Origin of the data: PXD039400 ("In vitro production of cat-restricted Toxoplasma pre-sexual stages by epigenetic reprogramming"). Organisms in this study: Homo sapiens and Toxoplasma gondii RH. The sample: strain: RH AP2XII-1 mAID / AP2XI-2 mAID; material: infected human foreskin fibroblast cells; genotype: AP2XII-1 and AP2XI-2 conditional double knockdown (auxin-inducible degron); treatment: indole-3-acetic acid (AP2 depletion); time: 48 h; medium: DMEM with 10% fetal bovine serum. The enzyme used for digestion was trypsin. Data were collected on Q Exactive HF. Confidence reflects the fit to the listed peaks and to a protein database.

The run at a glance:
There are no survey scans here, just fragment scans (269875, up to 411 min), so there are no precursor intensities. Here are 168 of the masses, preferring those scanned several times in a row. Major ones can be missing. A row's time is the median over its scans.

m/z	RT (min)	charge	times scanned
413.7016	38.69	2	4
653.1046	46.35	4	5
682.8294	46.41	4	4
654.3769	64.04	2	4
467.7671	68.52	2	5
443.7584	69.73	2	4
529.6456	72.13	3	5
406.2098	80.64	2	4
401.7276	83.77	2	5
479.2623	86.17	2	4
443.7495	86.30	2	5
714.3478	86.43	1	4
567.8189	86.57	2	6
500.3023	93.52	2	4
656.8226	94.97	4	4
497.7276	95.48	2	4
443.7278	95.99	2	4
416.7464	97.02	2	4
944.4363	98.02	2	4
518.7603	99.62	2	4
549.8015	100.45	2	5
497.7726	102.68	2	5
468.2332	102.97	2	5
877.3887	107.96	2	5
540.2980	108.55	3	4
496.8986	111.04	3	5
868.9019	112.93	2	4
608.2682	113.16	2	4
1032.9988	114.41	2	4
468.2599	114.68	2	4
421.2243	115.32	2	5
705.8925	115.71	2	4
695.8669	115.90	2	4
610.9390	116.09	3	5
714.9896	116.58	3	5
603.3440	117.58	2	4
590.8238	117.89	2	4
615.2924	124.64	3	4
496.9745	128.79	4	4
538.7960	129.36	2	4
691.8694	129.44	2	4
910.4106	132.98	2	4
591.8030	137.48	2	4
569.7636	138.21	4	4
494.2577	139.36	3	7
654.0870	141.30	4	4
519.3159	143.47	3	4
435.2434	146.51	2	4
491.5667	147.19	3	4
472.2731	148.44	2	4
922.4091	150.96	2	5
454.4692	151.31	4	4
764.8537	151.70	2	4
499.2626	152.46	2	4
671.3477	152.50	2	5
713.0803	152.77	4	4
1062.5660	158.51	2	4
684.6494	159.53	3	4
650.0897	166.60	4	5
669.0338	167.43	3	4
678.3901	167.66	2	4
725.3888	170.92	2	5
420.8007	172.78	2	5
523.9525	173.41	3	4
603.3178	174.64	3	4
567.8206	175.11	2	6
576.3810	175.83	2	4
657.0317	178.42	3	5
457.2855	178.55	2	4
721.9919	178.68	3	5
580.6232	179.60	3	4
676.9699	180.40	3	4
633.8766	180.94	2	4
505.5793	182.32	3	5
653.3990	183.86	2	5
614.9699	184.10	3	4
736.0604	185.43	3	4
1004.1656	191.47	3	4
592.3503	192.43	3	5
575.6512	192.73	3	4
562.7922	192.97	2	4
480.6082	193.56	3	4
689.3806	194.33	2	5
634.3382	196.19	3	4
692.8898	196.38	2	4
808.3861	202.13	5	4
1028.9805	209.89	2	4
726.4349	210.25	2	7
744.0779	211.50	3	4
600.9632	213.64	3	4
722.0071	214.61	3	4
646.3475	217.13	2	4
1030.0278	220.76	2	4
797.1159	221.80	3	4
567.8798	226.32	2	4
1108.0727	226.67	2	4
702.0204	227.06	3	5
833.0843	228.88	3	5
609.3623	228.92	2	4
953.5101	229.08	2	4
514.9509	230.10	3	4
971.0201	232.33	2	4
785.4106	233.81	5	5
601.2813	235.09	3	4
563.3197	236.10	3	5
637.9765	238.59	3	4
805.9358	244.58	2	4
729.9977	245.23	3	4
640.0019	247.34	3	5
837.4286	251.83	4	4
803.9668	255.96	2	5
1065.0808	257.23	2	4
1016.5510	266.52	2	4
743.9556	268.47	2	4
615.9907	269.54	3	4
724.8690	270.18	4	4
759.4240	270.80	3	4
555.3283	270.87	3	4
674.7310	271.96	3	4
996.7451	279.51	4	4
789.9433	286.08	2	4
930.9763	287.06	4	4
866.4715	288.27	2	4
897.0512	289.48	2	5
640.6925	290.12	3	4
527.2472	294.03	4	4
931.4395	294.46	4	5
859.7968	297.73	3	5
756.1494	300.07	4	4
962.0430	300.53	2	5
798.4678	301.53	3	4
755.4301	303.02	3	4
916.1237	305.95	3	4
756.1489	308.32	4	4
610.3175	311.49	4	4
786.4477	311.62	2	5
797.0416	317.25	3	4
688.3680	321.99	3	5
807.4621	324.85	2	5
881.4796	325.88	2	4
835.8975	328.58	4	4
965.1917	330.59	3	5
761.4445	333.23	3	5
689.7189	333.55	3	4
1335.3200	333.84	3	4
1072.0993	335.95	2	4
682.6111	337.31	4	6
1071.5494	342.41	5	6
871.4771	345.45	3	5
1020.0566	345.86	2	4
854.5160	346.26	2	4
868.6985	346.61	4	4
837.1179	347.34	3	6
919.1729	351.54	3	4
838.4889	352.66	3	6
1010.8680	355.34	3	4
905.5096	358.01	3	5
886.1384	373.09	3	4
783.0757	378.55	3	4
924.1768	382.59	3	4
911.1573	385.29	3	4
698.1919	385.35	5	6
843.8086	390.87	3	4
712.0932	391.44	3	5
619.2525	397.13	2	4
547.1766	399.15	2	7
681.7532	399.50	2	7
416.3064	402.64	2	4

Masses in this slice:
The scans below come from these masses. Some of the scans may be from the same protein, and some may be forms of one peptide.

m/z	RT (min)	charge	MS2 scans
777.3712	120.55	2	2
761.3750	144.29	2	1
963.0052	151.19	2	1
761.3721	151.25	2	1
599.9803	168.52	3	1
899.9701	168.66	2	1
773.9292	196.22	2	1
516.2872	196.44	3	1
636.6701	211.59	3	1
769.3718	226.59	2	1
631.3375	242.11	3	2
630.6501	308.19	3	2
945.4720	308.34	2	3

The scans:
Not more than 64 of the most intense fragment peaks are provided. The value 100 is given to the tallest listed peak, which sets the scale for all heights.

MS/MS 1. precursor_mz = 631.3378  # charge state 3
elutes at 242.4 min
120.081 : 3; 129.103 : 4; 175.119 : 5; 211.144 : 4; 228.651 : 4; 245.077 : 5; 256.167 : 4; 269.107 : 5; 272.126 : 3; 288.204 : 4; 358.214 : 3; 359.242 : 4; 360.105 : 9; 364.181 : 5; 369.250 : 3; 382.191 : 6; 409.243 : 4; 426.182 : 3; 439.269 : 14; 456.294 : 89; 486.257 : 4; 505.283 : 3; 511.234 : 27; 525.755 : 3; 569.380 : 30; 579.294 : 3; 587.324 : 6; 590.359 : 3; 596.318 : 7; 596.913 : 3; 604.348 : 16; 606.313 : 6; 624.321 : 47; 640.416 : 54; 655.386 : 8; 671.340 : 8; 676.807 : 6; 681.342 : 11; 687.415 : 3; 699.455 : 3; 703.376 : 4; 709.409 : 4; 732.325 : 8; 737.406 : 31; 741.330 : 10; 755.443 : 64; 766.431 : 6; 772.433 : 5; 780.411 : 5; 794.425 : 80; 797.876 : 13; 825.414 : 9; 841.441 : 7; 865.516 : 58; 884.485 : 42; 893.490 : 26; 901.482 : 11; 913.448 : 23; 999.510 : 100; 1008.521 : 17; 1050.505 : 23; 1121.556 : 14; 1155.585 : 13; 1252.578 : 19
Best hit: HMLELLGVDEDALPALR
Certainty: 0.99
Not ruled out: none close
Identified fragments:
120.081 : 3 <?>; 129.103 : 4 <?>; 175.119 : 5 <y1>; 211.144 : 4 <LP internal>; 228.651 : 4 <y4++>; 245.077 : 5 <DE internal>; 256.167 : 4 <?>; 269.107 : 5 <b2>; 272.126 : 3 <GVD internal>; 288.204 : 4 <y2>; 358.214 : 3 <?>; 359.242 : 4 <y3>; 360.105 : 9 <DED internal>; 364.181 : 5 <b3-H2O>; 369.250 : 3 <?>; 382.191 : 6 <b3>; 409.243 : 4 <?>; 426.182 : 3 <?>; 439.269 : 14 <y4-NH3>; 456.294 : 89 <y4>; 486.257 : 4 <?>; 505.283 : 3 <?>; 511.234 : 27 <b4>; 525.755 : 3 <?>; 569.380 : 30 <y5>; 579.294 : 3 <?>; 587.324 : 6 <?>; 590.359 : 3 <?>; 596.318 : 7 <?>; 596.913 : 3 <?>; 604.348 : 16 <?>; 606.313 : 6 <b5-H2O>; 624.321 : 47 <b5>; 640.416 : 54 <y6>; 655.386 : 8 <?>; 671.340 : 8 <?>; 676.807 : 6 <?>; 681.342 : 11 <?>; 687.415 : 3 <?>; 699.455 : 3 <?>; 703.376 : 4 <?>; 709.409 : 4 <a6>; 732.325 : 8 <?>; 737.406 : 31 <b6>; 741.330 : 10 <?>; 755.443 : 64 <y7>; 766.431 : 6 <a7>; 772.433 : 5 <?>; 780.411 : 5 <?>; 794.425 : 80 <b7>; 797.876 : 13 <?>; 825.414 : 9 <?>; 841.441 : 7 <?>; 865.516 : 58 <?>; 884.485 : 42 <y8>; 893.490 : 26 <b8>; 901.482 : 11 <?>; 913.448 : 23 <?>; 999.510 : 100 <y9>; 1008.521 : 17 <b9>; 1050.505 : 23 <?>; 1121.556 : 14 <?>; 1155.585 : 13 <?>; 1252.578 : 19 <b11>

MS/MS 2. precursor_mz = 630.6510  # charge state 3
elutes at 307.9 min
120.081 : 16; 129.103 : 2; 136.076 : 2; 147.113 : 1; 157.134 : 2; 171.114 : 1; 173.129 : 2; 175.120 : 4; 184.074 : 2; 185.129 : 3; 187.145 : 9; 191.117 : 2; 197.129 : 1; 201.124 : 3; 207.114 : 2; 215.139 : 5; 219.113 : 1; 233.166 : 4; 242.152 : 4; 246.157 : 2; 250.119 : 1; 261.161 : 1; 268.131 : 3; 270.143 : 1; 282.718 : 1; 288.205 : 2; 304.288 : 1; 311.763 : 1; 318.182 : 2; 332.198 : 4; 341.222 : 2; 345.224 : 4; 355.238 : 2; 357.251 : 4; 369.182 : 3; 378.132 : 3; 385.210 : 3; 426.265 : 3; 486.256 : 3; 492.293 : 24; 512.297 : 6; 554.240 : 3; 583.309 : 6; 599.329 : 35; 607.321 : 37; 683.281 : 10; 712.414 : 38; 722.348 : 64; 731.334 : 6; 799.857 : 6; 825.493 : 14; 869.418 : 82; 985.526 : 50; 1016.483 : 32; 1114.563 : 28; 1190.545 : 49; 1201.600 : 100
Best hit: TLTPSTVSSFFDDFVAR
Certainty: 0.99
Not ruled out: none close
Identified fragments:
120.081 : 16 <Imm-F>; 129.103 : 2 <?>; 136.076 : 2 <?>; 147.113 : 1 <?>; 157.134 : 2 <?>; 171.114 : 1 <VA internal>; 173.129 : 2 <TV-CO internal>; 175.120 : 4 <y1>; 184.074 : 2 <?>; 185.129 : 3 <?>; 187.145 : 9 <a2>; 191.117 : 2 <?>; 197.129 : 1 <b2-H2O>; 201.124 : 3 <TV internal>; 207.114 : 2 <?>; 215.139 : 5 <b2>; 219.113 : 1 <?>; 233.166 : 4 <?>; 242.152 : 4 <?>; 246.157 : 2 <y2>; 250.119 : 1 <?>; 261.161 : 1 <?>; 268.131 : 3 <?>; 270.143 : 1 <?>; 282.718 : 1 <?>; 288.205 : 2 <?>; 304.288 : 1 <?>; 311.763 : 1 <?>; 318.182 : 2 <FVA internal>; 332.198 : 4 <?>; 341.222 : 2 <?>; 345.224 : 4 <y3>; 355.238 : 2 <?>; 357.251 : 4 <?>; 369.182 : 3 <?>; 378.132 : 3 <FDD internal>; 385.210 : 3 <PSTV internal>; 426.265 : 3 <?>; 486.256 : 3 <?>; 492.293 : 24 <y4>; 512.297 : 6 <?>; 554.240 : 3 <?>; 583.309 : 6 <b6-H2O>; 599.329 : 35 <?>; 607.321 : 37 <y5>; 683.281 : 10 <?>; 712.414 : 38 <?>; 722.348 : 64 <y6>; 731.334 : 6 <?>; 799.857 : 6 <?>; 825.493 : 14 <?>; 869.418 : 82 <y7>; 985.526 : 50 <?>; 1016.483 : 32 <y8>; 1114.563 : 28 <?>; 1190.545 : 49 <y10>; 1201.600 : 100 <?>
Likely interfering peptide: LAFLGALSEC(+57.02)LLSSHLR/3 at m/z 629.68, with b2 185.129, y2 288.205, b3 332.198, y4 512.297, y5 599.329, y6 712.414, y7 825.493, y8 985.526, y9 1114.563, y10 1201.600

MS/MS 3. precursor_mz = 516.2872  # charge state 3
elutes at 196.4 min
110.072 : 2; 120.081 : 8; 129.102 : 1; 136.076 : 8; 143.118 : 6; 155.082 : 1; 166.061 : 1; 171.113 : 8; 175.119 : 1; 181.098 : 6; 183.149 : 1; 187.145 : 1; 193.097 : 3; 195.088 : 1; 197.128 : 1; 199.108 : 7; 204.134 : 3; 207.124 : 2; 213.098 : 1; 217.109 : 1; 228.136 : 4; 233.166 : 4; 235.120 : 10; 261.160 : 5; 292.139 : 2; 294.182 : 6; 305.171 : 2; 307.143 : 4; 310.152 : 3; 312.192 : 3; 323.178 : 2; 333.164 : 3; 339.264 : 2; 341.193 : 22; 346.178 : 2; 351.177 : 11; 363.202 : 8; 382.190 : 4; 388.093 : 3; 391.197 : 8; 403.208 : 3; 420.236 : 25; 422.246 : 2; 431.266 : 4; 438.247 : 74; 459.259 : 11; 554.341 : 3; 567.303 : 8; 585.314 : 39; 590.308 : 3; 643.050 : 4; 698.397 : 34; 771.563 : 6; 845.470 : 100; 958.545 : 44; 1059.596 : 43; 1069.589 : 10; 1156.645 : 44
Best hit: VAGYPTIFLFPHGK
Certainty: 0.99
Not ruled out: none close
Identified fragments:
110.072 : 2 <Imm-H>; 120.081 : 8 <Imm-F>; 129.102 : 1 <y1-H2O>; 136.076 : 8 <Imm-Y>; 143.118 : 6 <a2>; 155.082 : 1 <?>; 166.061 : 1 <?>; 171.113 : 8 <b2>; 175.119 : 1 <?>; 181.098 : 6 <PT-H2O internal>; 183.149 : 1 <?>; 187.145 : 1 <?>; 193.097 : 3 <?>; 195.088 : 1 <HG internal>; 197.128 : 1 <?>; 199.108 : 7 <PT internal>; 204.134 : 3 <y2>; 207.124 : 2 <PH-CO internal>; 213.098 : 1 <?>; 217.109 : 1 <?>; 228.136 : 4 <b3>; 233.166 : 4 <IF-CO internal>; 235.120 : 10 <PH internal>; 261.160 : 5 <IF internal>; 292.139 : 2 <PHG internal>; 294.182 : 6 <PTI-H2O internal>; 305.171 : 2 <?>; 307.143 : 4 <?>; 310.152 : 3 <?>; 312.192 : 3 <PTI internal>; 323.178 : 2 <?>; 333.164 : 3 <?>; 339.264 : 2 <?>; 341.193 : 22 <y3>; 346.178 : 2 <?>; 351.177 : 11 <?>; 363.202 : 8 <a4>; 382.190 : 4 <FPH internal>; 388.093 : 3 <?>; 391.197 : 8 <b4>; 403.208 : 3 <?>; 420.236 : 25 <y4-H2O>; 422.246 : 2 <?>; 431.266 : 4 <?>; 438.247 : 74 <y4>; 459.259 : 11 <PTIF internal>; 554.341 : 3 <?>; 567.303 : 8 <?>; 585.314 : 39 <y5>; 590.308 : 3 <?>; 643.050 : 4 <?>; 698.397 : 34 <y6>; 771.563 : 6 <?>; 845.470 : 100 <y7>; 958.545 : 44 <y8>; 1059.596 : 43 <y9>; 1069.589 : 10 <?>; 1156.645 : 44 <y10>

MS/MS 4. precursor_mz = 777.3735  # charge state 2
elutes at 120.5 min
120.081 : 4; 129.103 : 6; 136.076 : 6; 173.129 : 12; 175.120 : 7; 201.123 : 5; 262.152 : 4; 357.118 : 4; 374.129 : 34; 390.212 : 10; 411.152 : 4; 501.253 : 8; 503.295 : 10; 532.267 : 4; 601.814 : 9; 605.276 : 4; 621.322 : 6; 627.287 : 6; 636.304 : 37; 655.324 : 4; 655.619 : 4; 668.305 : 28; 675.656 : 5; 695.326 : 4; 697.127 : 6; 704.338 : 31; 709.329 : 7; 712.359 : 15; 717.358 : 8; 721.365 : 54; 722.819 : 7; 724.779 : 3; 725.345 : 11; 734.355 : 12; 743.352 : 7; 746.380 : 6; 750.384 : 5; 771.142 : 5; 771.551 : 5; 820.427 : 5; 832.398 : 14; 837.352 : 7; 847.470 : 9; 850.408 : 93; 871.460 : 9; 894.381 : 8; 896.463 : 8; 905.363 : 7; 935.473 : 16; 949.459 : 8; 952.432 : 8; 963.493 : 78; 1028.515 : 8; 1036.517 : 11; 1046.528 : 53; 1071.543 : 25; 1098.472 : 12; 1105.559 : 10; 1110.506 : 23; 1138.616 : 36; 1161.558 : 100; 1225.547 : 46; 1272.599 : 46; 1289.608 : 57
Best hit: TVQDM(+15.99)LEW(+31.99)LQSR
Certainty: 0.90
Not ruled out: none close
Identified fragments:
120.081 : 4 <?>; 129.103 : 6 <?>; 136.076 : 6 <?>; 173.129 : 12 <a2>; 175.120 : 7 <y1>; 201.123 : 5 <b2>; 262.152 : 4 <y2>; 357.118 : 4 <?>; 374.129 : 34 <?>; 390.212 : 10 <y3>; 411.152 : 4 <?>; 501.253 : 8 <?>; 503.295 : 10 <y4>; 532.267 : 4 <?>; 601.814 : 9 <?>; 605.276 : 4 <?>; 621.322 : 6 <?>; 627.287 : 6 <?>; 636.304 : 37 <?>; 655.324 : 4 <?>; 655.619 : 4 <?>; 668.305 : 28 <y10-H2O++>; 675.656 : 5 <?>; 695.326 : 4 <?>; 697.127 : 6 <?>; 704.338 : 31 <?>; 709.329 : 7 <?>; 712.359 : 15 <?>; 717.358 : 8 <?>; 721.365 : 54 <y5>; 722.819 : 7 <?>; 724.779 : 3 <?>; 725.345 : 11 <?>; 734.355 : 12 <?>; 743.352 : 7 <?>; 746.380 : 6 <?>; 750.384 : 5 <?>; 771.142 : 5 <?>; 771.551 : 5 <?>; 820.427 : 5 <?>; 832.398 : 14 <y6-H2O>; 837.352 : 7 <?>; 847.470 : 9 <?>; 850.408 : 93 <y6>; 871.460 : 9 <?>; 894.381 : 8 <?>; 896.463 : 8 <?>; 905.363 : 7 <?>; 935.473 : 16 <?>; 949.459 : 8 <?>; 952.432 : 8 <?>; 963.493 : 78 <y7>; 1028.515 : 8 <?>; 1036.517 : 11 <?>; 1046.528 : 53 <y8-CH4SO>; 1071.543 : 25 <?>; 1098.472 : 12 <?>; 1105.559 : 10 <?>; 1110.506 : 23 <?>; 1138.616 : 36 <?>; 1161.558 : 100 <y9-CH4SO>; 1225.547 : 46 <y9>; 1272.599 : 46 <?>; 1289.608 : 57 <y10-CH4SO>

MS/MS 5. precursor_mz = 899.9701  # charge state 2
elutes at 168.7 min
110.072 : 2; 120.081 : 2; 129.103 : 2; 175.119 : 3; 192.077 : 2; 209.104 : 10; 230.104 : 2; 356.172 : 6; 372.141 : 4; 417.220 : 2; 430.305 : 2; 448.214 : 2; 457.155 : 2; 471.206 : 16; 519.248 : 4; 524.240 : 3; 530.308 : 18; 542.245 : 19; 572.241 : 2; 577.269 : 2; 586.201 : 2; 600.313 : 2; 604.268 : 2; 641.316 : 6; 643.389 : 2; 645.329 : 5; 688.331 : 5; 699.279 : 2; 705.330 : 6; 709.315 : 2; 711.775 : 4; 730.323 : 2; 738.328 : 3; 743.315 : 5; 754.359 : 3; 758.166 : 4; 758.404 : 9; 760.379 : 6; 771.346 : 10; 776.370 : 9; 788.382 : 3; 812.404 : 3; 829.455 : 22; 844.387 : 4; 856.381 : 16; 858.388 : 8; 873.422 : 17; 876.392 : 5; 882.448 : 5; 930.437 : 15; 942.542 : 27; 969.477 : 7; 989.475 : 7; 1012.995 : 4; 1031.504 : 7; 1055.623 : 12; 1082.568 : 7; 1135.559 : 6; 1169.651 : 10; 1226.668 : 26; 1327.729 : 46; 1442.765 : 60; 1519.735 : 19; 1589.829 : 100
Best hit: AHFDTGNLLALDLQNR selected as M+1
Certainty: 0.99
Not ruled out: none close
Identified fragments:
110.072 : 2 <Imm-H>; 120.081 : 2 <Imm-F>; 129.103 : 2 <?>; 175.119 : 3 <y1>; 192.077 : 2 <?>; 209.104 : 10 <b2>; 230.104 : 2 <?>; 356.172 : 6 <b3>; 372.141 : 4 <?>; 417.220 : 2 <y3>; 430.305 : 2 <?>; 448.214 : 2 <?>; 457.155 : 2 <?>; 471.206 : 16 <b4>; 519.248 : 4 <?>; 524.240 : 3 <?>; 530.308 : 18 <y4>; 542.245 : 19 <?>; 572.241 : 2 <b5>; 577.269 : 2 <?>; 586.201 : 2 <?>; 600.313 : 2 <?>; 604.268 : 2 <?>; 641.316 : 6 <?>; 643.389 : 2 <?>; 645.329 : 5 <y5>; 688.331 : 5 <?>; 699.279 : 2 <?>; 705.330 : 6 <?>; 709.315 : 2 <?>; 711.775 : 4 <?>; 730.323 : 2 <?>; 738.328 : 3 <?>; 743.315 : 5 <b7>; 754.359 : 3 <?>; 758.166 : 4 <?>; 758.404 : 9 <y6>; 760.379 : 6 <?>; 771.346 : 10 <?>; 776.370 : 9 <?>; 788.382 : 3 <?>; 812.404 : 3 <b15++>; 829.455 : 22 <y7>; 844.387 : 4 <?>; 856.381 : 16 <b8>; 858.388 : 8 <?>; 873.422 : 17 <?>; 876.392 : 5 <?>; 882.448 : 5 <?>; 930.437 : 15 <?>; 942.542 : 27 <y8>; 969.477 : 7 <b9>; 989.475 : 7 <?>; 1012.995 : 4 <?>; 1031.504 : 7 <?>; 1055.623 : 12 <y9>; 1082.568 : 7 <?>; 1135.559 : 6 <?>; 1169.651 : 10 <y10>; 1226.668 : 26 <y11>; 1327.729 : 46 <y12>; 1442.765 : 60 <y13>; 1519.735 : 19 <?>; 1589.829 : 100 <y14>

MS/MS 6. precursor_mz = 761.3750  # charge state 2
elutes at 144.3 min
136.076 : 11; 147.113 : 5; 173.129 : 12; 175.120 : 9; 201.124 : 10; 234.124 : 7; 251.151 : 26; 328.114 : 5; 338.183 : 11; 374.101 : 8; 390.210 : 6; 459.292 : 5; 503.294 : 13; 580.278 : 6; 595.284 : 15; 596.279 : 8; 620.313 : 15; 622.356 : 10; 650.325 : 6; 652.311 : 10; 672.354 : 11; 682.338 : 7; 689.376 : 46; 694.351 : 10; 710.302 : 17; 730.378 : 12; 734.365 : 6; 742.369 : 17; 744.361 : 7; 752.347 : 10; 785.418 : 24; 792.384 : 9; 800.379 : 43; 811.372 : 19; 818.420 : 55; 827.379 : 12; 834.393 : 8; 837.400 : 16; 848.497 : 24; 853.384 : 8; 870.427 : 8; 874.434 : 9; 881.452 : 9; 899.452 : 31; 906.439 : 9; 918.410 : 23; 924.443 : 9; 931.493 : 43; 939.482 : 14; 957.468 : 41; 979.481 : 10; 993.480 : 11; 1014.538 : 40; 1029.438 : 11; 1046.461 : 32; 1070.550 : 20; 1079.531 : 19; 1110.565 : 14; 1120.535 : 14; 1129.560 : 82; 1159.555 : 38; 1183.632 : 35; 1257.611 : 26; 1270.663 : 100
Against scan 4, the neutral mass is about 32.00 Da lighter. Recurring here: that scan's b2, y1, y3 and y4. Moved by the same mass: scan 4's y5 to 689.376, y6 to 818.420.
Best hit: TVQDM(+15.99)LEWLQSR
Certainty: 0.99
Not ruled out: none close
Identified fragments:
136.076 : 11 <?>; 147.113 : 5 <?>; 173.129 : 12 <a2>; 175.120 : 9 <y1>; 201.124 : 10 <b2>; 234.124 : 7 <?>; 251.151 : 26 <?>; 328.114 : 5 <?>; 338.183 : 11 <?>; 374.101 : 8 <?>; 390.210 : 6 <y3>; 459.292 : 5 <?>; 503.294 : 13 <y4>; 580.278 : 6 <?>; 595.284 : 15 <?>; 596.279 : 8 <?>; 620.313 : 15 <?>; 622.356 : 10 <?>; 650.325 : 6 <?>; 652.311 : 10 <y10-H2O++>; 672.354 : 11 <y5-NH3>; 682.338 : 7 <?>; 689.376 : 46 <y5>; 694.351 : 10 <?>; 710.302 : 17 <?>; 730.378 : 12 <?>; 734.365 : 6 <?>; 742.369 : 17 <?>; 744.361 : 7 <?>; 752.347 : 10 <?>; 785.418 : 24 <?>; 792.384 : 9 <?>; 800.379 : 43 <?>; 811.372 : 19 <?>; 818.420 : 55 <y6>; 827.379 : 12 <?>; 834.393 : 8 <?>; 837.400 : 16 <?>; 848.497 : 24 <?>; 853.384 : 8 <?>; 870.427 : 8 <?>; 874.434 : 9 <?>; 881.452 : 9 <?>; 899.452 : 31 <?>; 906.439 : 9 <?>; 918.410 : 23 <?>; 924.443 : 9 <?>; 931.493 : 43 <?>; 939.482 : 14 <?>; 957.468 : 41 <?>; 979.481 : 10 <?>; 993.480 : 11 <?>; 1014.538 : 40 <y8-CH4SO>; 1029.438 : 11 <?>; 1046.461 : 32 <?>; 1070.550 : 20 <?>; 1079.531 : 19 <?>; 1110.565 : 14 <?>; 1120.535 : 14 <?>; 1129.560 : 82 <y9-CH4SO>; 1159.555 : 38 <?>; 1183.632 : 35 <?>; 1257.611 : 26 <?>; 1270.663 : 100 <?>
Likely interfering peptide: LHSLLGDYYQAIK/2 at m/z 760.91, with y1 147.113, b2 251.151, b3 338.183, y4 459.292, y5 622.356, y6 785.418, y8 957.468, y9 1070.550, y10 1183.632, y11 1270.663

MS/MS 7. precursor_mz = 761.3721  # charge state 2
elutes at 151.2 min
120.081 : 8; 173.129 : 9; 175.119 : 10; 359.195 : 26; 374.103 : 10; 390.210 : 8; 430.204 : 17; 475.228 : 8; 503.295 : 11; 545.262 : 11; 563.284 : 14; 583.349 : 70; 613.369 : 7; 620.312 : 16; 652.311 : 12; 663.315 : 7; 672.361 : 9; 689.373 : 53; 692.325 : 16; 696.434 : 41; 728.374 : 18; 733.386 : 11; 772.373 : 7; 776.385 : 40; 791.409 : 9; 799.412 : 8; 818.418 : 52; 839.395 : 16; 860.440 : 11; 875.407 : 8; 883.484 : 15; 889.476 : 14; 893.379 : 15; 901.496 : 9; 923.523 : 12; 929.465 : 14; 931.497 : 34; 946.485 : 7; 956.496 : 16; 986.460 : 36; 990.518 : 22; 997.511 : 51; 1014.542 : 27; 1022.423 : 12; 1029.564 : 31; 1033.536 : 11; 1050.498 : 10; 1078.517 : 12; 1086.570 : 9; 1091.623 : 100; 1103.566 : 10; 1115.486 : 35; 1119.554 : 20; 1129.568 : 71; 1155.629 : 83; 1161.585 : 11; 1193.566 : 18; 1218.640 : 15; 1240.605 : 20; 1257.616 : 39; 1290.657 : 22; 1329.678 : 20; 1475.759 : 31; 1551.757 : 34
The same precursor as scan 6, but 7 min later. Shared peaks include scan 6's y1, y3, y4, y5 and y6.
Best hit: TVQDM(+15.99)LEWLQSR
Certainty: 0.99
Not ruled out: none close
Identified fragments:
120.081 : 8 <?>; 173.129 : 9 <a2>; 175.119 : 10 <y1>; 359.195 : 26 <?>; 374.103 : 10 <?>; 390.210 : 8 <y3>; 430.204 : 17 <?>; 475.228 : 8 <?>; 503.295 : 11 <y4>; 545.262 : 11 <?>; 563.284 : 14 <?>; 583.349 : 70 <?>; 613.369 : 7 <?>; 620.312 : 16 <?>; 652.311 : 12 <y10-H2O++>; 663.315 : 7 <?>; 672.361 : 9 <?>; 689.373 : 53 <y5>; 692.325 : 16 <?>; 696.434 : 41 <?>; 728.374 : 18 <?>; 733.386 : 11 <?>; 772.373 : 7 <?>; 776.385 : 40 <?>; 791.409 : 9 <?>; 799.412 : 8 <?>; 818.418 : 52 <y6>; 839.395 : 16 <?>; 860.440 : 11 <?>; 875.407 : 8 <?>; 883.484 : 15 <?>; 889.476 : 14 <?>; 893.379 : 15 <?>; 901.496 : 9 <?>; 923.523 : 12 <?>; 929.465 : 14 <?>; 931.497 : 34 <y7>; 946.485 : 7 <?>; 956.496 : 16 <?>; 986.460 : 36 <?>; 990.518 : 22 <?>; 997.511 : 51 <?>; 1014.542 : 27 <y8-CH4SO>; 1022.423 : 12 <?>; 1029.564 : 31 <?>; 1033.536 : 11 <?>; 1050.498 : 10 <?>; 1078.517 : 12 <?>; 1086.570 : 9 <?>; 1091.623 : 100 <?>; 1103.566 : 10 <?>; 1115.486 : 35 <?>; 1119.554 : 20 <?>; 1129.568 : 71 <y9-CH4SO>; 1155.629 : 83 <?>; 1161.585 : 11 <?>; 1193.566 : 18 <y9>; 1218.640 : 15 <?>; 1240.605 : 20 <?>; 1257.616 : 39 <y10-CH4SO>; 1290.657 : 22 <?>; 1329.678 : 20 <?>; 1475.759 : 31 <?>; 1551.757 : 34 <?>

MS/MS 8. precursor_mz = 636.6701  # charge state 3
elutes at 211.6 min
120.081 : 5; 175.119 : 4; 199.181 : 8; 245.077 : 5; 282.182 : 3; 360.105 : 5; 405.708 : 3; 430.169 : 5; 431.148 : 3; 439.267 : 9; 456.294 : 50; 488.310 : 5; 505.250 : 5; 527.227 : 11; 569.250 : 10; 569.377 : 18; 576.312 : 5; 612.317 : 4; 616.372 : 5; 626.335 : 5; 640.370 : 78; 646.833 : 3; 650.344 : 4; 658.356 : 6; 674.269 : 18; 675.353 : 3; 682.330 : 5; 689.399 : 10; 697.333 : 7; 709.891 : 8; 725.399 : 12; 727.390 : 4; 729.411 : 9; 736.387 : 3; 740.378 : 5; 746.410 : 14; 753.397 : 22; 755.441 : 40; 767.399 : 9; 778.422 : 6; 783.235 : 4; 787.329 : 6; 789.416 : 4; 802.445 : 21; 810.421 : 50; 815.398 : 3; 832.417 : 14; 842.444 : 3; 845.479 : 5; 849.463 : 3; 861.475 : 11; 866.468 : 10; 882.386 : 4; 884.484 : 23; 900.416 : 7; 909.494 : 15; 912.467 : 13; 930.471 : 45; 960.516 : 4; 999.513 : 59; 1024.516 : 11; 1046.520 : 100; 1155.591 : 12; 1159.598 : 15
Against scan 1, the neutral mass is about 16.00 Da heavier. Recurring here: that scan's y1, y4, y5, y7, y8 and y9. Moved by the same mass: scan 1's b4 to 527.227, b6 to 753.397, b7 to 810.421, b8 to 909.494, b9 to 1024.516.
Best hit: HM(+15.99)LELLGVDEDALPALR
Certainty: 0.99
Not ruled out: none close
Identified fragments:
120.081 : 5 <?>; 175.119 : 4 <y1>; 199.181 : 8 <?>; 245.077 : 5 <?>; 282.182 : 3 <ALP internal>; 360.105 : 5 <DED internal>; 405.708 : 3 <b7++>; 430.169 : 5 <?>; 431.148 : 3 <?>; 439.267 : 9 <y4-NH3>; 456.294 : 50 <y4>; 488.310 : 5 <?>; 505.250 : 5 <?>; 527.227 : 11 <b4>; 569.250 : 10 <?>; 569.377 : 18 <y5>; 576.312 : 5 <b5-CH4SO>; 612.317 : 4 <?>; 616.372 : 5 <?>; 626.335 : 5 <y12-NH3++>; 640.370 : 78 <?>; 646.833 : 3 <?>; 650.344 : 4 <?>; 658.356 : 6 <?>; 674.269 : 18 <?>; 675.353 : 3 <?>; 682.330 : 5 <?>; 689.399 : 10 <b6-CH4SO>; 697.333 : 7 <?>; 709.891 : 8 <?>; 725.399 : 12 <a6>; 727.390 : 4 <?>; 729.411 : 9 <?>; 736.387 : 3 <?>; 740.378 : 5 <?>; 746.410 : 14 <?>; 753.397 : 22 <b6>; 755.441 : 40 <y7>; 767.399 : 9 <?>; 778.422 : 6 <?>; 783.235 : 4 <?>; 787.329 : 6 <?>; 789.416 : 4 <?>; 802.445 : 21 <?>; 810.421 : 50 <b7>; 815.398 : 3 <?>; 832.417 : 14 <?>; 842.444 : 3 <?>; 845.479 : 5 <?>; 849.463 : 3 <?>; 861.475 : 11 <?>; 866.468 : 10 <y8-H2O>; 882.386 : 4 <?>; 884.484 : 23 <y8>; 900.416 : 7 <?>; 909.494 : 15 <b8>; 912.467 : 13 <?>; 930.471 : 45 <?>; 960.516 : 4 <b9-CH4SO>; 999.513 : 59 <y9>; 1024.516 : 11 <b9>; 1046.520 : 100 <?>; 1155.591 : 12 <y11>; 1159.598 : 15 <?>

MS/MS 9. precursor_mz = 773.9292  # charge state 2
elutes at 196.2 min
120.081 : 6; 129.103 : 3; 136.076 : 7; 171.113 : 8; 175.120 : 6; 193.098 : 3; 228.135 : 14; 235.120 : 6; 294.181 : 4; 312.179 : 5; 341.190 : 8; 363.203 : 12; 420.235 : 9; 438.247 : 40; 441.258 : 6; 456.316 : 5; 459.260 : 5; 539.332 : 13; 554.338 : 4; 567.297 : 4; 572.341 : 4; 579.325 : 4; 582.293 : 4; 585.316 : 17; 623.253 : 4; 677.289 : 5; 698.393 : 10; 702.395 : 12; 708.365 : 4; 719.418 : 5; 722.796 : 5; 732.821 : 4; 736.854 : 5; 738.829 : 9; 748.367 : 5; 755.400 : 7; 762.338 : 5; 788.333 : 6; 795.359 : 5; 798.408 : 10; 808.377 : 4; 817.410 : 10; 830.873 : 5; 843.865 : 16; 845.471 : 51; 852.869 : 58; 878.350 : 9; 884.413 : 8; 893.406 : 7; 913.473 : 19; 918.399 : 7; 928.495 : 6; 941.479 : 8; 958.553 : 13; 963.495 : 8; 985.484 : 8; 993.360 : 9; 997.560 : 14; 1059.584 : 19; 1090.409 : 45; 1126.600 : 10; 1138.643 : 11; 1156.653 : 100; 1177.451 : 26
Same neutral mass as scan 3, at another charge and at about the same time. The peaks in common include scan 3's b2, b3, y3, y4, y5, y7, y8 and y10.
Best hit: VAGYPTIFLFPHGK
Certainty: 0.99
Not ruled out: none close
Identified fragments:
120.081 : 6 <Imm-F>; 129.103 : 3 <y1-H2O>; 136.076 : 7 <Imm-Y>; 171.113 : 8 <b2>; 175.120 : 6 <?>; 193.098 : 3 <?>; 228.135 : 14 <b3>; 235.120 : 6 <PH internal>; 294.181 : 4 <?>; 312.179 : 5 <?>; 341.190 : 8 <y3>; 363.203 : 12 <?>; 420.235 : 9 <y4-H2O>; 438.247 : 40 <y4>; 441.258 : 6 <?>; 456.316 : 5 <?>; 459.260 : 5 <PTIF internal>; 539.332 : 13 <?>; 554.338 : 4 <?>; 567.297 : 4 <?>; 572.341 : 4 <PTIFL internal>; 579.325 : 4 <?>; 582.293 : 4 <?>; 585.316 : 17 <y5>; 623.253 : 4 <?>; 677.289 : 5 <?>; 698.393 : 10 <?>; 702.395 : 12 <?>; 708.365 : 4 <?>; 719.418 : 5 <PTIFLF internal>; 722.796 : 5 <?>; 732.821 : 4 <?>; 736.854 : 5 <?>; 738.829 : 9 <?>; 748.367 : 5 <?>; 755.400 : 7 <?>; 762.338 : 5 <?>; 788.333 : 6 <?>; 795.359 : 5 <?>; 798.408 : 10 <?>; 808.377 : 4 <?>; 817.410 : 10 <?>; 830.873 : 5 <?>; 843.865 : 16 <?>; 845.471 : 51 <y7>; 852.869 : 58 <?>; 878.350 : 9 <?>; 884.413 : 8 <?>; 893.406 : 7 <?>; 913.473 : 19 <?>; 918.399 : 7 <?>; 928.495 : 6 <?>; 941.479 : 8 <?>; 958.553 : 13 <y8>; 963.495 : 8 <?>; 985.484 : 8 <?>; 993.360 : 9 <?>; 997.560 : 14 <?>; 1059.584 : 19 <?>; 1090.409 : 45 <?>; 1126.600 : 10 <?>; 1138.643 : 11 <y10-H2O>; 1156.653 : 100 <y10>; 1177.451 : 26 <?>

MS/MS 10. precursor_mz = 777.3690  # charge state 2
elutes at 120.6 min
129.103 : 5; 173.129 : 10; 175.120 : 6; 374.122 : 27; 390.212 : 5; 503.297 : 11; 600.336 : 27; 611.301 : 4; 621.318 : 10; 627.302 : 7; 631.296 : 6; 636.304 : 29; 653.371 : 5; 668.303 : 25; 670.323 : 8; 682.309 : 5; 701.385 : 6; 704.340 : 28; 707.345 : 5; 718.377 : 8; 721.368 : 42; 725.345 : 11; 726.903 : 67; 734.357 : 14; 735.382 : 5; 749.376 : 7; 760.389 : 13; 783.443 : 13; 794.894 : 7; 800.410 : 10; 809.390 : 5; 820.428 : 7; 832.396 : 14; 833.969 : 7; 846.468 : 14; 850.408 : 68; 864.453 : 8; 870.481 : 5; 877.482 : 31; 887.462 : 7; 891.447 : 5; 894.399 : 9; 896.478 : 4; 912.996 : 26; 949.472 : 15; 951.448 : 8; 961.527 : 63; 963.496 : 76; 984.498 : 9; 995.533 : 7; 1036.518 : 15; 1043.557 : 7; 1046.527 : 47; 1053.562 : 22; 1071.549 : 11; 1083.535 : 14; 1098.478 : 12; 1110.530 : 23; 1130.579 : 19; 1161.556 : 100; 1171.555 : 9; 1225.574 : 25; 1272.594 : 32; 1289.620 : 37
Same precursor as scan 4 and at about the same time. The peaks in common include scan 4's y1, y3, y4, y5, y6 and y7.
Best hit: TVQDM(+15.99)LEW(+31.99)LQSR
Certainty: 0.90
Not ruled out: none close
Identified fragments:
129.103 : 5 <?>; 173.129 : 10 <a2>; 175.120 : 6 <y1>; 374.122 : 27 <?>; 390.212 : 5 <y3>; 503.297 : 11 <y4>; 600.336 : 27 <?>; 611.301 : 4 <?>; 621.318 : 10 <?>; 627.302 : 7 <?>; 631.296 : 6 <?>; 636.304 : 29 <?>; 653.371 : 5 <?>; 668.303 : 25 <y10-H2O++>; 670.323 : 8 <?>; 682.309 : 5 <?>; 701.385 : 6 <?>; 704.340 : 28 <?>; 707.345 : 5 <?>; 718.377 : 8 <?>; 721.368 : 42 <y5>; 725.345 : 11 <?>; 726.903 : 67 <?>; 734.357 : 14 <?>; 735.382 : 5 <?>; 749.376 : 7 <?>; 760.389 : 13 <?>; 783.443 : 13 <?>; 794.894 : 7 <?>; 800.410 : 10 <?>; 809.390 : 5 <?>; 820.428 : 7 <?>; 832.396 : 14 <y6-H2O>; 833.969 : 7 <?>; 846.468 : 14 <?>; 850.408 : 68 <y6>; 864.453 : 8 <?>; 870.481 : 5 <?>; 877.482 : 31 <?>; 887.462 : 7 <?>; 891.447 : 5 <?>; 894.399 : 9 <?>; 896.478 : 4 <?>; 912.996 : 26 <?>; 949.472 : 15 <?>; 951.448 : 8 <?>; 961.527 : 63 <?>; 963.496 : 76 <y7>; 984.498 : 9 <?>; 995.533 : 7 <?>; 1036.518 : 15 <?>; 1043.557 : 7 <?>; 1046.527 : 47 <y8-CH4SO>; 1053.562 : 22 <?>; 1071.549 : 11 <?>; 1083.535 : 14 <?>; 1098.478 : 12 <?>; 1110.530 : 23 <y8>; 1130.579 : 19 <?>; 1161.556 : 100 <y9-CH4SO>; 1171.555 : 9 <?>; 1225.574 : 25 <?>; 1272.594 : 32 <?>; 1289.620 : 37 <y10-CH4SO>

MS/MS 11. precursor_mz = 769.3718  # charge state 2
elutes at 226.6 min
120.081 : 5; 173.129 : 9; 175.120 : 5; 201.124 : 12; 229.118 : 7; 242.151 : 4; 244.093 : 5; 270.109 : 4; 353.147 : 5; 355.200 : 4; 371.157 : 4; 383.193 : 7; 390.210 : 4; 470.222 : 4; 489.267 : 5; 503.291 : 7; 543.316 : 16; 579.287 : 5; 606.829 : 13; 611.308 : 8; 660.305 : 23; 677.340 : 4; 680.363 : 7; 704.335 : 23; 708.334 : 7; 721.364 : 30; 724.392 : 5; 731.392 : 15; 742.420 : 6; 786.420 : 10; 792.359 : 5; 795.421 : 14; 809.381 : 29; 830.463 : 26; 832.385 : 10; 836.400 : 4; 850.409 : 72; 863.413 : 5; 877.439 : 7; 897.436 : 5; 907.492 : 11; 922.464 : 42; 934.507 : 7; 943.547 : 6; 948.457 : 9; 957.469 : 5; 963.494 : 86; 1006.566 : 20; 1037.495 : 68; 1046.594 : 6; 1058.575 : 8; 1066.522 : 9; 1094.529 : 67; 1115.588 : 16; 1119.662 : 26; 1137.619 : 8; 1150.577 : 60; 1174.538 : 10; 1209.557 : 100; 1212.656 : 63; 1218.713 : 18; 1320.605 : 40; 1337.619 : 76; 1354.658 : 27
Against scan 10, the neutral mass is about 15.99 Da lighter. Recurring here: scan 10's y1, y3, y4, y5, y6 and y7. Shifted by that mass: that scan's y8 to 1094.529.
Best hit: TVQDMLEW(+31.99)LQSR
Certainty: 0.90
Not ruled out: none close
Identified fragments:
120.081 : 5 <?>; 173.129 : 9 <a2>; 175.120 : 5 <y1>; 201.124 : 12 <b2>; 229.118 : 7 <?>; 242.151 : 4 <LQ internal>; 244.093 : 5 <QD internal>; 270.109 : 4 <?>; 353.147 : 5 <?>; 355.200 : 4 <?>; 371.157 : 4 <?>; 383.193 : 7 <?>; 390.210 : 4 <y3>; 470.222 : 4 <?>; 489.267 : 5 <?>; 503.291 : 7 <y4>; 543.316 : 16 <?>; 579.287 : 5 <?>; 606.829 : 13 <?>; 611.308 : 8 <?>; 660.305 : 23 <y10-H2O++>; 677.340 : 4 <?>; 680.363 : 7 <?>; 704.335 : 23 <y5-NH3>; 708.334 : 7 <?>; 721.364 : 30 <y5>; 724.392 : 5 <?>; 731.392 : 15 <?>; 742.420 : 6 <?>; 786.420 : 10 <?>; 792.359 : 5 <?>; 795.421 : 14 <?>; 809.381 : 29 <?>; 830.463 : 26 <?>; 832.385 : 10 <?>; 836.400 : 4 <?>; 850.409 : 72 <y6>; 863.413 : 5 <?>; 877.439 : 7 <?>; 897.436 : 5 <?>; 907.492 : 11 <?>; 922.464 : 42 <?>; 934.507 : 7 <?>; 943.547 : 6 <?>; 948.457 : 9 <?>; 957.469 : 5 <?>; 963.494 : 86 <y7>; 1006.566 : 20 <?>; 1037.495 : 68 <?>; 1046.594 : 6 <?>; 1058.575 : 8 <?>; 1066.522 : 9 <?>; 1094.529 : 67 <y8>; 1115.588 : 16 <?>; 1119.662 : 26 <?>; 1137.619 : 8 <?>; 1150.577 : 60 <?>; 1174.538 : 10 <?>; 1209.557 : 100 <y9>; 1212.656 : 63 <?>; 1218.713 : 18 <?>; 1320.605 : 40 <y10-NH3>; 1337.619 : 76 <y10>; 1354.658 : 27 <?>

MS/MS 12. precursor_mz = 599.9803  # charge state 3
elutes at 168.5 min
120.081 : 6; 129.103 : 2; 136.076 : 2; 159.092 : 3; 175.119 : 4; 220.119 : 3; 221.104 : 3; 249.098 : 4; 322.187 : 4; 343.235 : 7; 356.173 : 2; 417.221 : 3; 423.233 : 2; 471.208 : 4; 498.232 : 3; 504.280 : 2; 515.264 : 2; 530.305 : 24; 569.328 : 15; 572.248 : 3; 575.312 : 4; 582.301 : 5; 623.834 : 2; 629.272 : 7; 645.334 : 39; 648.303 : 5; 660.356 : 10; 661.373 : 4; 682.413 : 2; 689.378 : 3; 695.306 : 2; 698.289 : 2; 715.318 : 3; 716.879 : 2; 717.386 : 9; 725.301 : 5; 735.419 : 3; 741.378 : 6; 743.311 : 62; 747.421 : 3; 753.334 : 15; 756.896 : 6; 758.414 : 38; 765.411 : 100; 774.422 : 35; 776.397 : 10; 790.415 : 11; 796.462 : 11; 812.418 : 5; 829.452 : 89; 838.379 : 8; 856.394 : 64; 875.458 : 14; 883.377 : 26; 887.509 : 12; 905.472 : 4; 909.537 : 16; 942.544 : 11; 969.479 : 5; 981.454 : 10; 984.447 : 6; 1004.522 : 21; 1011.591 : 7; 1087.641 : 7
Best hit: AHFDTGNLLALDLQNR
Certainty: 0.98
Not ruled out: none close
Identified fragments:
120.081 : 6 <Imm-F>; 129.103 : 2 <?>; 136.076 : 2 <?>; 159.092 : 3 <?>; 175.119 : 4 <y1>; 220.119 : 3 <?>; 221.104 : 3 <?>; 249.098 : 4 <?>; 322.187 : 4 <?>; 343.235 : 7 <?>; 356.173 : 2 <b3>; 417.221 : 3 <y3>; 423.233 : 2 <?>; 471.208 : 4 <?>; 498.232 : 3 <?>; 504.280 : 2 <?>; 515.264 : 2 <?>; 530.305 : 24 <y4>; 569.328 : 15 <?>; 572.248 : 3 <b5>; 575.312 : 4 <?>; 582.301 : 5 <?>; 623.834 : 2 <?>; 629.272 : 7 <b6>; 645.334 : 39 <y5>; 648.303 : 5 <?>; 660.356 : 10 <?>; 661.373 : 4 <?>; 682.413 : 2 <?>; 689.378 : 3 <?>; 695.306 : 2 <?>; 698.289 : 2 <?>; 715.318 : 3 <a7>; 716.879 : 2 <?>; 717.386 : 9 <?>; 725.301 : 5 <b7-H2O>; 735.419 : 3 <?>; 741.378 : 6 <?>; 743.311 : 62 <b7>; 747.421 : 3 <?>; 753.334 : 15 <?>; 756.896 : 6 <?>; 758.414 : 38 <y6>; 765.411 : 100 <?>; 774.422 : 35 <?>; 776.397 : 10 <?>; 790.415 : 11 <?>; 796.462 : 11 <?>; 812.418 : 5 <b15++>; 829.452 : 89 <y7>; 838.379 : 8 <b8-H2O>; 856.394 : 64 <b8>; 875.458 : 14 <?>; 883.377 : 26 <?>; 887.509 : 12 <?>; 905.472 : 4 <?>; 909.537 : 16 <?>; 942.544 : 11 <y8>; 969.479 : 5 <b9>; 981.454 : 10 <?>; 984.447 : 6 <?>; 1004.522 : 21 <?>; 1011.591 : 7 <?>; 1087.641 : 7 <?>

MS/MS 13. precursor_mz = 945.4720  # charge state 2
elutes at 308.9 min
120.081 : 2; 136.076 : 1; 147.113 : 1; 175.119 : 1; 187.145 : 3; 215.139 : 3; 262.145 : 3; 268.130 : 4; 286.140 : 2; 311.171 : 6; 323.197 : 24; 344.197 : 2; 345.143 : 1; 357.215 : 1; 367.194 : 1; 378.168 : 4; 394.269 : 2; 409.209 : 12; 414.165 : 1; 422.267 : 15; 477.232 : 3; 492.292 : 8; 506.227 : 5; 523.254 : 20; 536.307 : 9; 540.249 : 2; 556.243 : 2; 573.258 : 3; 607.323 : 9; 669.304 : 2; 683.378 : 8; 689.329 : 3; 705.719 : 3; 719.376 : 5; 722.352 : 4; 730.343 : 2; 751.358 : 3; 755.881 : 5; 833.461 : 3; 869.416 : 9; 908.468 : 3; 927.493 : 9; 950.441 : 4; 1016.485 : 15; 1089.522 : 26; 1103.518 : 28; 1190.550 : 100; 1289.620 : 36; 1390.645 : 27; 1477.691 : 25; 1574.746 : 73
The same neutral mass as scan 2, in a different charge state. Recurring here: that scan's b2, y1, y4, y5, y6, y7, y8 and y10.
Best hit: TLTPSTVSSFFDDFVAR
Certainty: 0.99
Not ruled out: none close
Identified fragments:
120.081 : 2 <Imm-F>; 136.076 : 1 <?>; 147.113 : 1 <?>; 175.119 : 1 <y1>; 187.145 : 3 <a2>; 215.139 : 3 <b2>; 262.145 : 3 <?>; 268.130 : 4 <TPS-H2O internal>; 286.140 : 2 <TPS internal>; 311.171 : 6 <?>; 323.197 : 24 <?>; 344.197 : 2 <?>; 345.143 : 1 <?>; 357.215 : 1 <?>; 367.194 : 1 <?>; 378.168 : 4 <?>; 394.269 : 2 <?>; 409.209 : 12 <?>; 414.165 : 1 <?>; 422.267 : 15 <?>; 477.232 : 3 <?>; 492.292 : 8 <y4>; 506.227 : 5 <?>; 523.254 : 20 <?>; 536.307 : 9 <?>; 540.249 : 2 <?>; 556.243 : 2 <?>; 573.258 : 3 <?>; 607.323 : 9 <y5>; 669.304 : 2 <?>; 683.378 : 8 <?>; 689.329 : 3 <?>; 705.719 : 3 <?>; 719.376 : 5 <?>; 722.352 : 4 <y6>; 730.343 : 2 <y13-H2O++>; 751.358 : 3 <?>; 755.881 : 5 <?>; 833.461 : 3 <?>; 869.416 : 9 <y7>; 908.468 : 3 <?>; 927.493 : 9 <?>; 950.441 : 4 <?>; 1016.485 : 15 <y8>; 1089.522 : 26 <?>; 1103.518 : 28 <y9>; 1190.550 : 100 <y10>; 1289.620 : 36 <y11>; 1390.645 : 27 <?>; 1477.691 : 25 <y13>; 1574.746 : 73 <y14>

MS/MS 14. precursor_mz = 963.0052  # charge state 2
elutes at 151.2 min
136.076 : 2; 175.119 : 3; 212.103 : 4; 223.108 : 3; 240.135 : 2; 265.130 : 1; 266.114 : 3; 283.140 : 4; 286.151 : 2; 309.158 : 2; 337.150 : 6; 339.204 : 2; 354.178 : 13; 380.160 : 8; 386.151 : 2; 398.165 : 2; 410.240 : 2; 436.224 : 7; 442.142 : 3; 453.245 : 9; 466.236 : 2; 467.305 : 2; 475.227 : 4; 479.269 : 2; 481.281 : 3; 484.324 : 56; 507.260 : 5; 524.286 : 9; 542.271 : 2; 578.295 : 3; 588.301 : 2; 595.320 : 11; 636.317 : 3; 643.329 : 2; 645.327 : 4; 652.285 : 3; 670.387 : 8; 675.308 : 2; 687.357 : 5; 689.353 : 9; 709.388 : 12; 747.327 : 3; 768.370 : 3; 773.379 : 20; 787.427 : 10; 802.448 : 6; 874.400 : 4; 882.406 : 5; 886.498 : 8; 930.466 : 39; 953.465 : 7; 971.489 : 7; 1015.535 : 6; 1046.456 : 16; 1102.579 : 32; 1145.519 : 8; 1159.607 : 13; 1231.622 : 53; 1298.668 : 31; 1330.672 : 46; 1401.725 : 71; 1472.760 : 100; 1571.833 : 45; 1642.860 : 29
Best hit: NPAAVAAVESEVSTDPIVR
Certainty: 0.99
Not ruled out: none close
Identified fragments:
136.076 : 2 <?>; 175.119 : 3 <y1>; 212.103 : 4 <b2>; 223.108 : 3 <?>; 240.135 : 2 <PAA internal>; 265.130 : 1 <b3-H2O>; 266.114 : 3 <b3-NH3>; 283.140 : 4 <b3>; 286.151 : 2 <?>; 309.158 : 2 <?>; 337.150 : 6 <b4-NH3>; 339.204 : 2 <PAAV internal>; 354.178 : 13 <b4>; 380.160 : 8 <?>; 386.151 : 2 <?>; 398.165 : 2 <?>; 410.240 : 2 <PAAVA internal>; 436.224 : 7 <b5-NH3>; 442.142 : 3 <?>; 453.245 : 9 <b5>; 466.236 : 2 <?>; 467.305 : 2 <y4-NH3>; 475.227 : 4 <?>; 479.269 : 2 <?>; 481.281 : 3 <PAAVAA internal>; 484.324 : 56 <y4>; 507.260 : 5 <b6-NH3>; 524.286 : 9 <b6>; 542.271 : 2 <?>; 578.295 : 3 <b7-NH3>; 588.301 : 2 <?>; 595.320 : 11 <b7>; 636.317 : 3 <?>; 643.329 : 2 <?>; 645.327 : 4 <?>; 652.285 : 3 <?>; 670.387 : 8 <?>; 675.308 : 2 <?>; 687.357 : 5 <?>; 689.353 : 9 <?>; 709.388 : 12 <?>; 747.327 : 3 <?>; 768.370 : 3 <?>; 773.379 : 20 <?>; 787.427 : 10 <y7>; 802.448 : 6 <?>; 874.400 : 4 <?>; 882.406 : 5 <?>; 886.498 : 8 <y8>; 930.466 : 39 <?>; 953.465 : 7 <?>; 971.489 : 7 <?>; 1015.535 : 6 <y9>; 1046.456 : 16 <?>; 1102.579 : 32 <y10>; 1145.519 : 8 <?>; 1159.607 : 13 <?>; 1231.622 : 53 <y11>; 1298.668 : 31 <?>; 1330.672 : 46 <y12>; 1401.725 : 71 <y13>; 1472.760 : 100 <y14>; 1571.833 : 45 <y15>; 1642.860 : 29 <y16>

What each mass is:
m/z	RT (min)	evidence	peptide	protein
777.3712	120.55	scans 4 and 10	TVQDM(+15.99)LEW(+31.99)LQSR	protein disulfide-isomerase (B9PM19)
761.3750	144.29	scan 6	TVQDM(+15.99)LEWLQSR	protein disulfide-isomerase (B9PM19)
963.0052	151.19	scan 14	NPAAVAAVESEVSTDPIVR	protein disulfide-isomerase (B9PM19)
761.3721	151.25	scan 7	TVQDM(+15.99)LEWLQSR	protein disulfide-isomerase (B9PM19)
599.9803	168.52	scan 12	AHFDTGNLLALDLQNR	protein disulfide-isomerase (B9PM19)
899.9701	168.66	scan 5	AHFDTGNLLALDLQNR selected as M+1	protein disulfide-isomerase (B9PM19)
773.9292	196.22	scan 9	VAGYPTIFLFPHGK	protein disulfide-isomerase (B9PM19)
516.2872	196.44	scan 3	VAGYPTIFLFPHGK	protein disulfide-isomerase (B9PM19)
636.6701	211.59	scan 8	HM(+15.99)LELLGVDEDALPALR	protein disulfide-isomerase (B9PM19)
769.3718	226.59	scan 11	TVQDMLEW(+31.99)LQSR	protein disulfide-isomerase (B9PM19)
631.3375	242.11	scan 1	HMLELLGVDEDALPALR	protein disulfide-isomerase (B9PM19)
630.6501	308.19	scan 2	TLTPSTVSSFFDDFVAR	protein disulfide-isomerase (B9PM19)
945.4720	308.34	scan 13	TLTPSTVSSFFDDFVAR	protein disulfide-isomerase (B9PM19)

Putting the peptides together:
- Scans 1, 2, 3, 4, 5, 6, 7, 8, 9, 10, 11, 12, 13 and 14: 6 peptides of protein disulfide-isomerase (BN1205_064730, B9PM19, Toxoplasma gondii). These scans cover residues 352-370, 397-413, 449-465, 554-567, 580-591 and 595-610 of its 622 residues.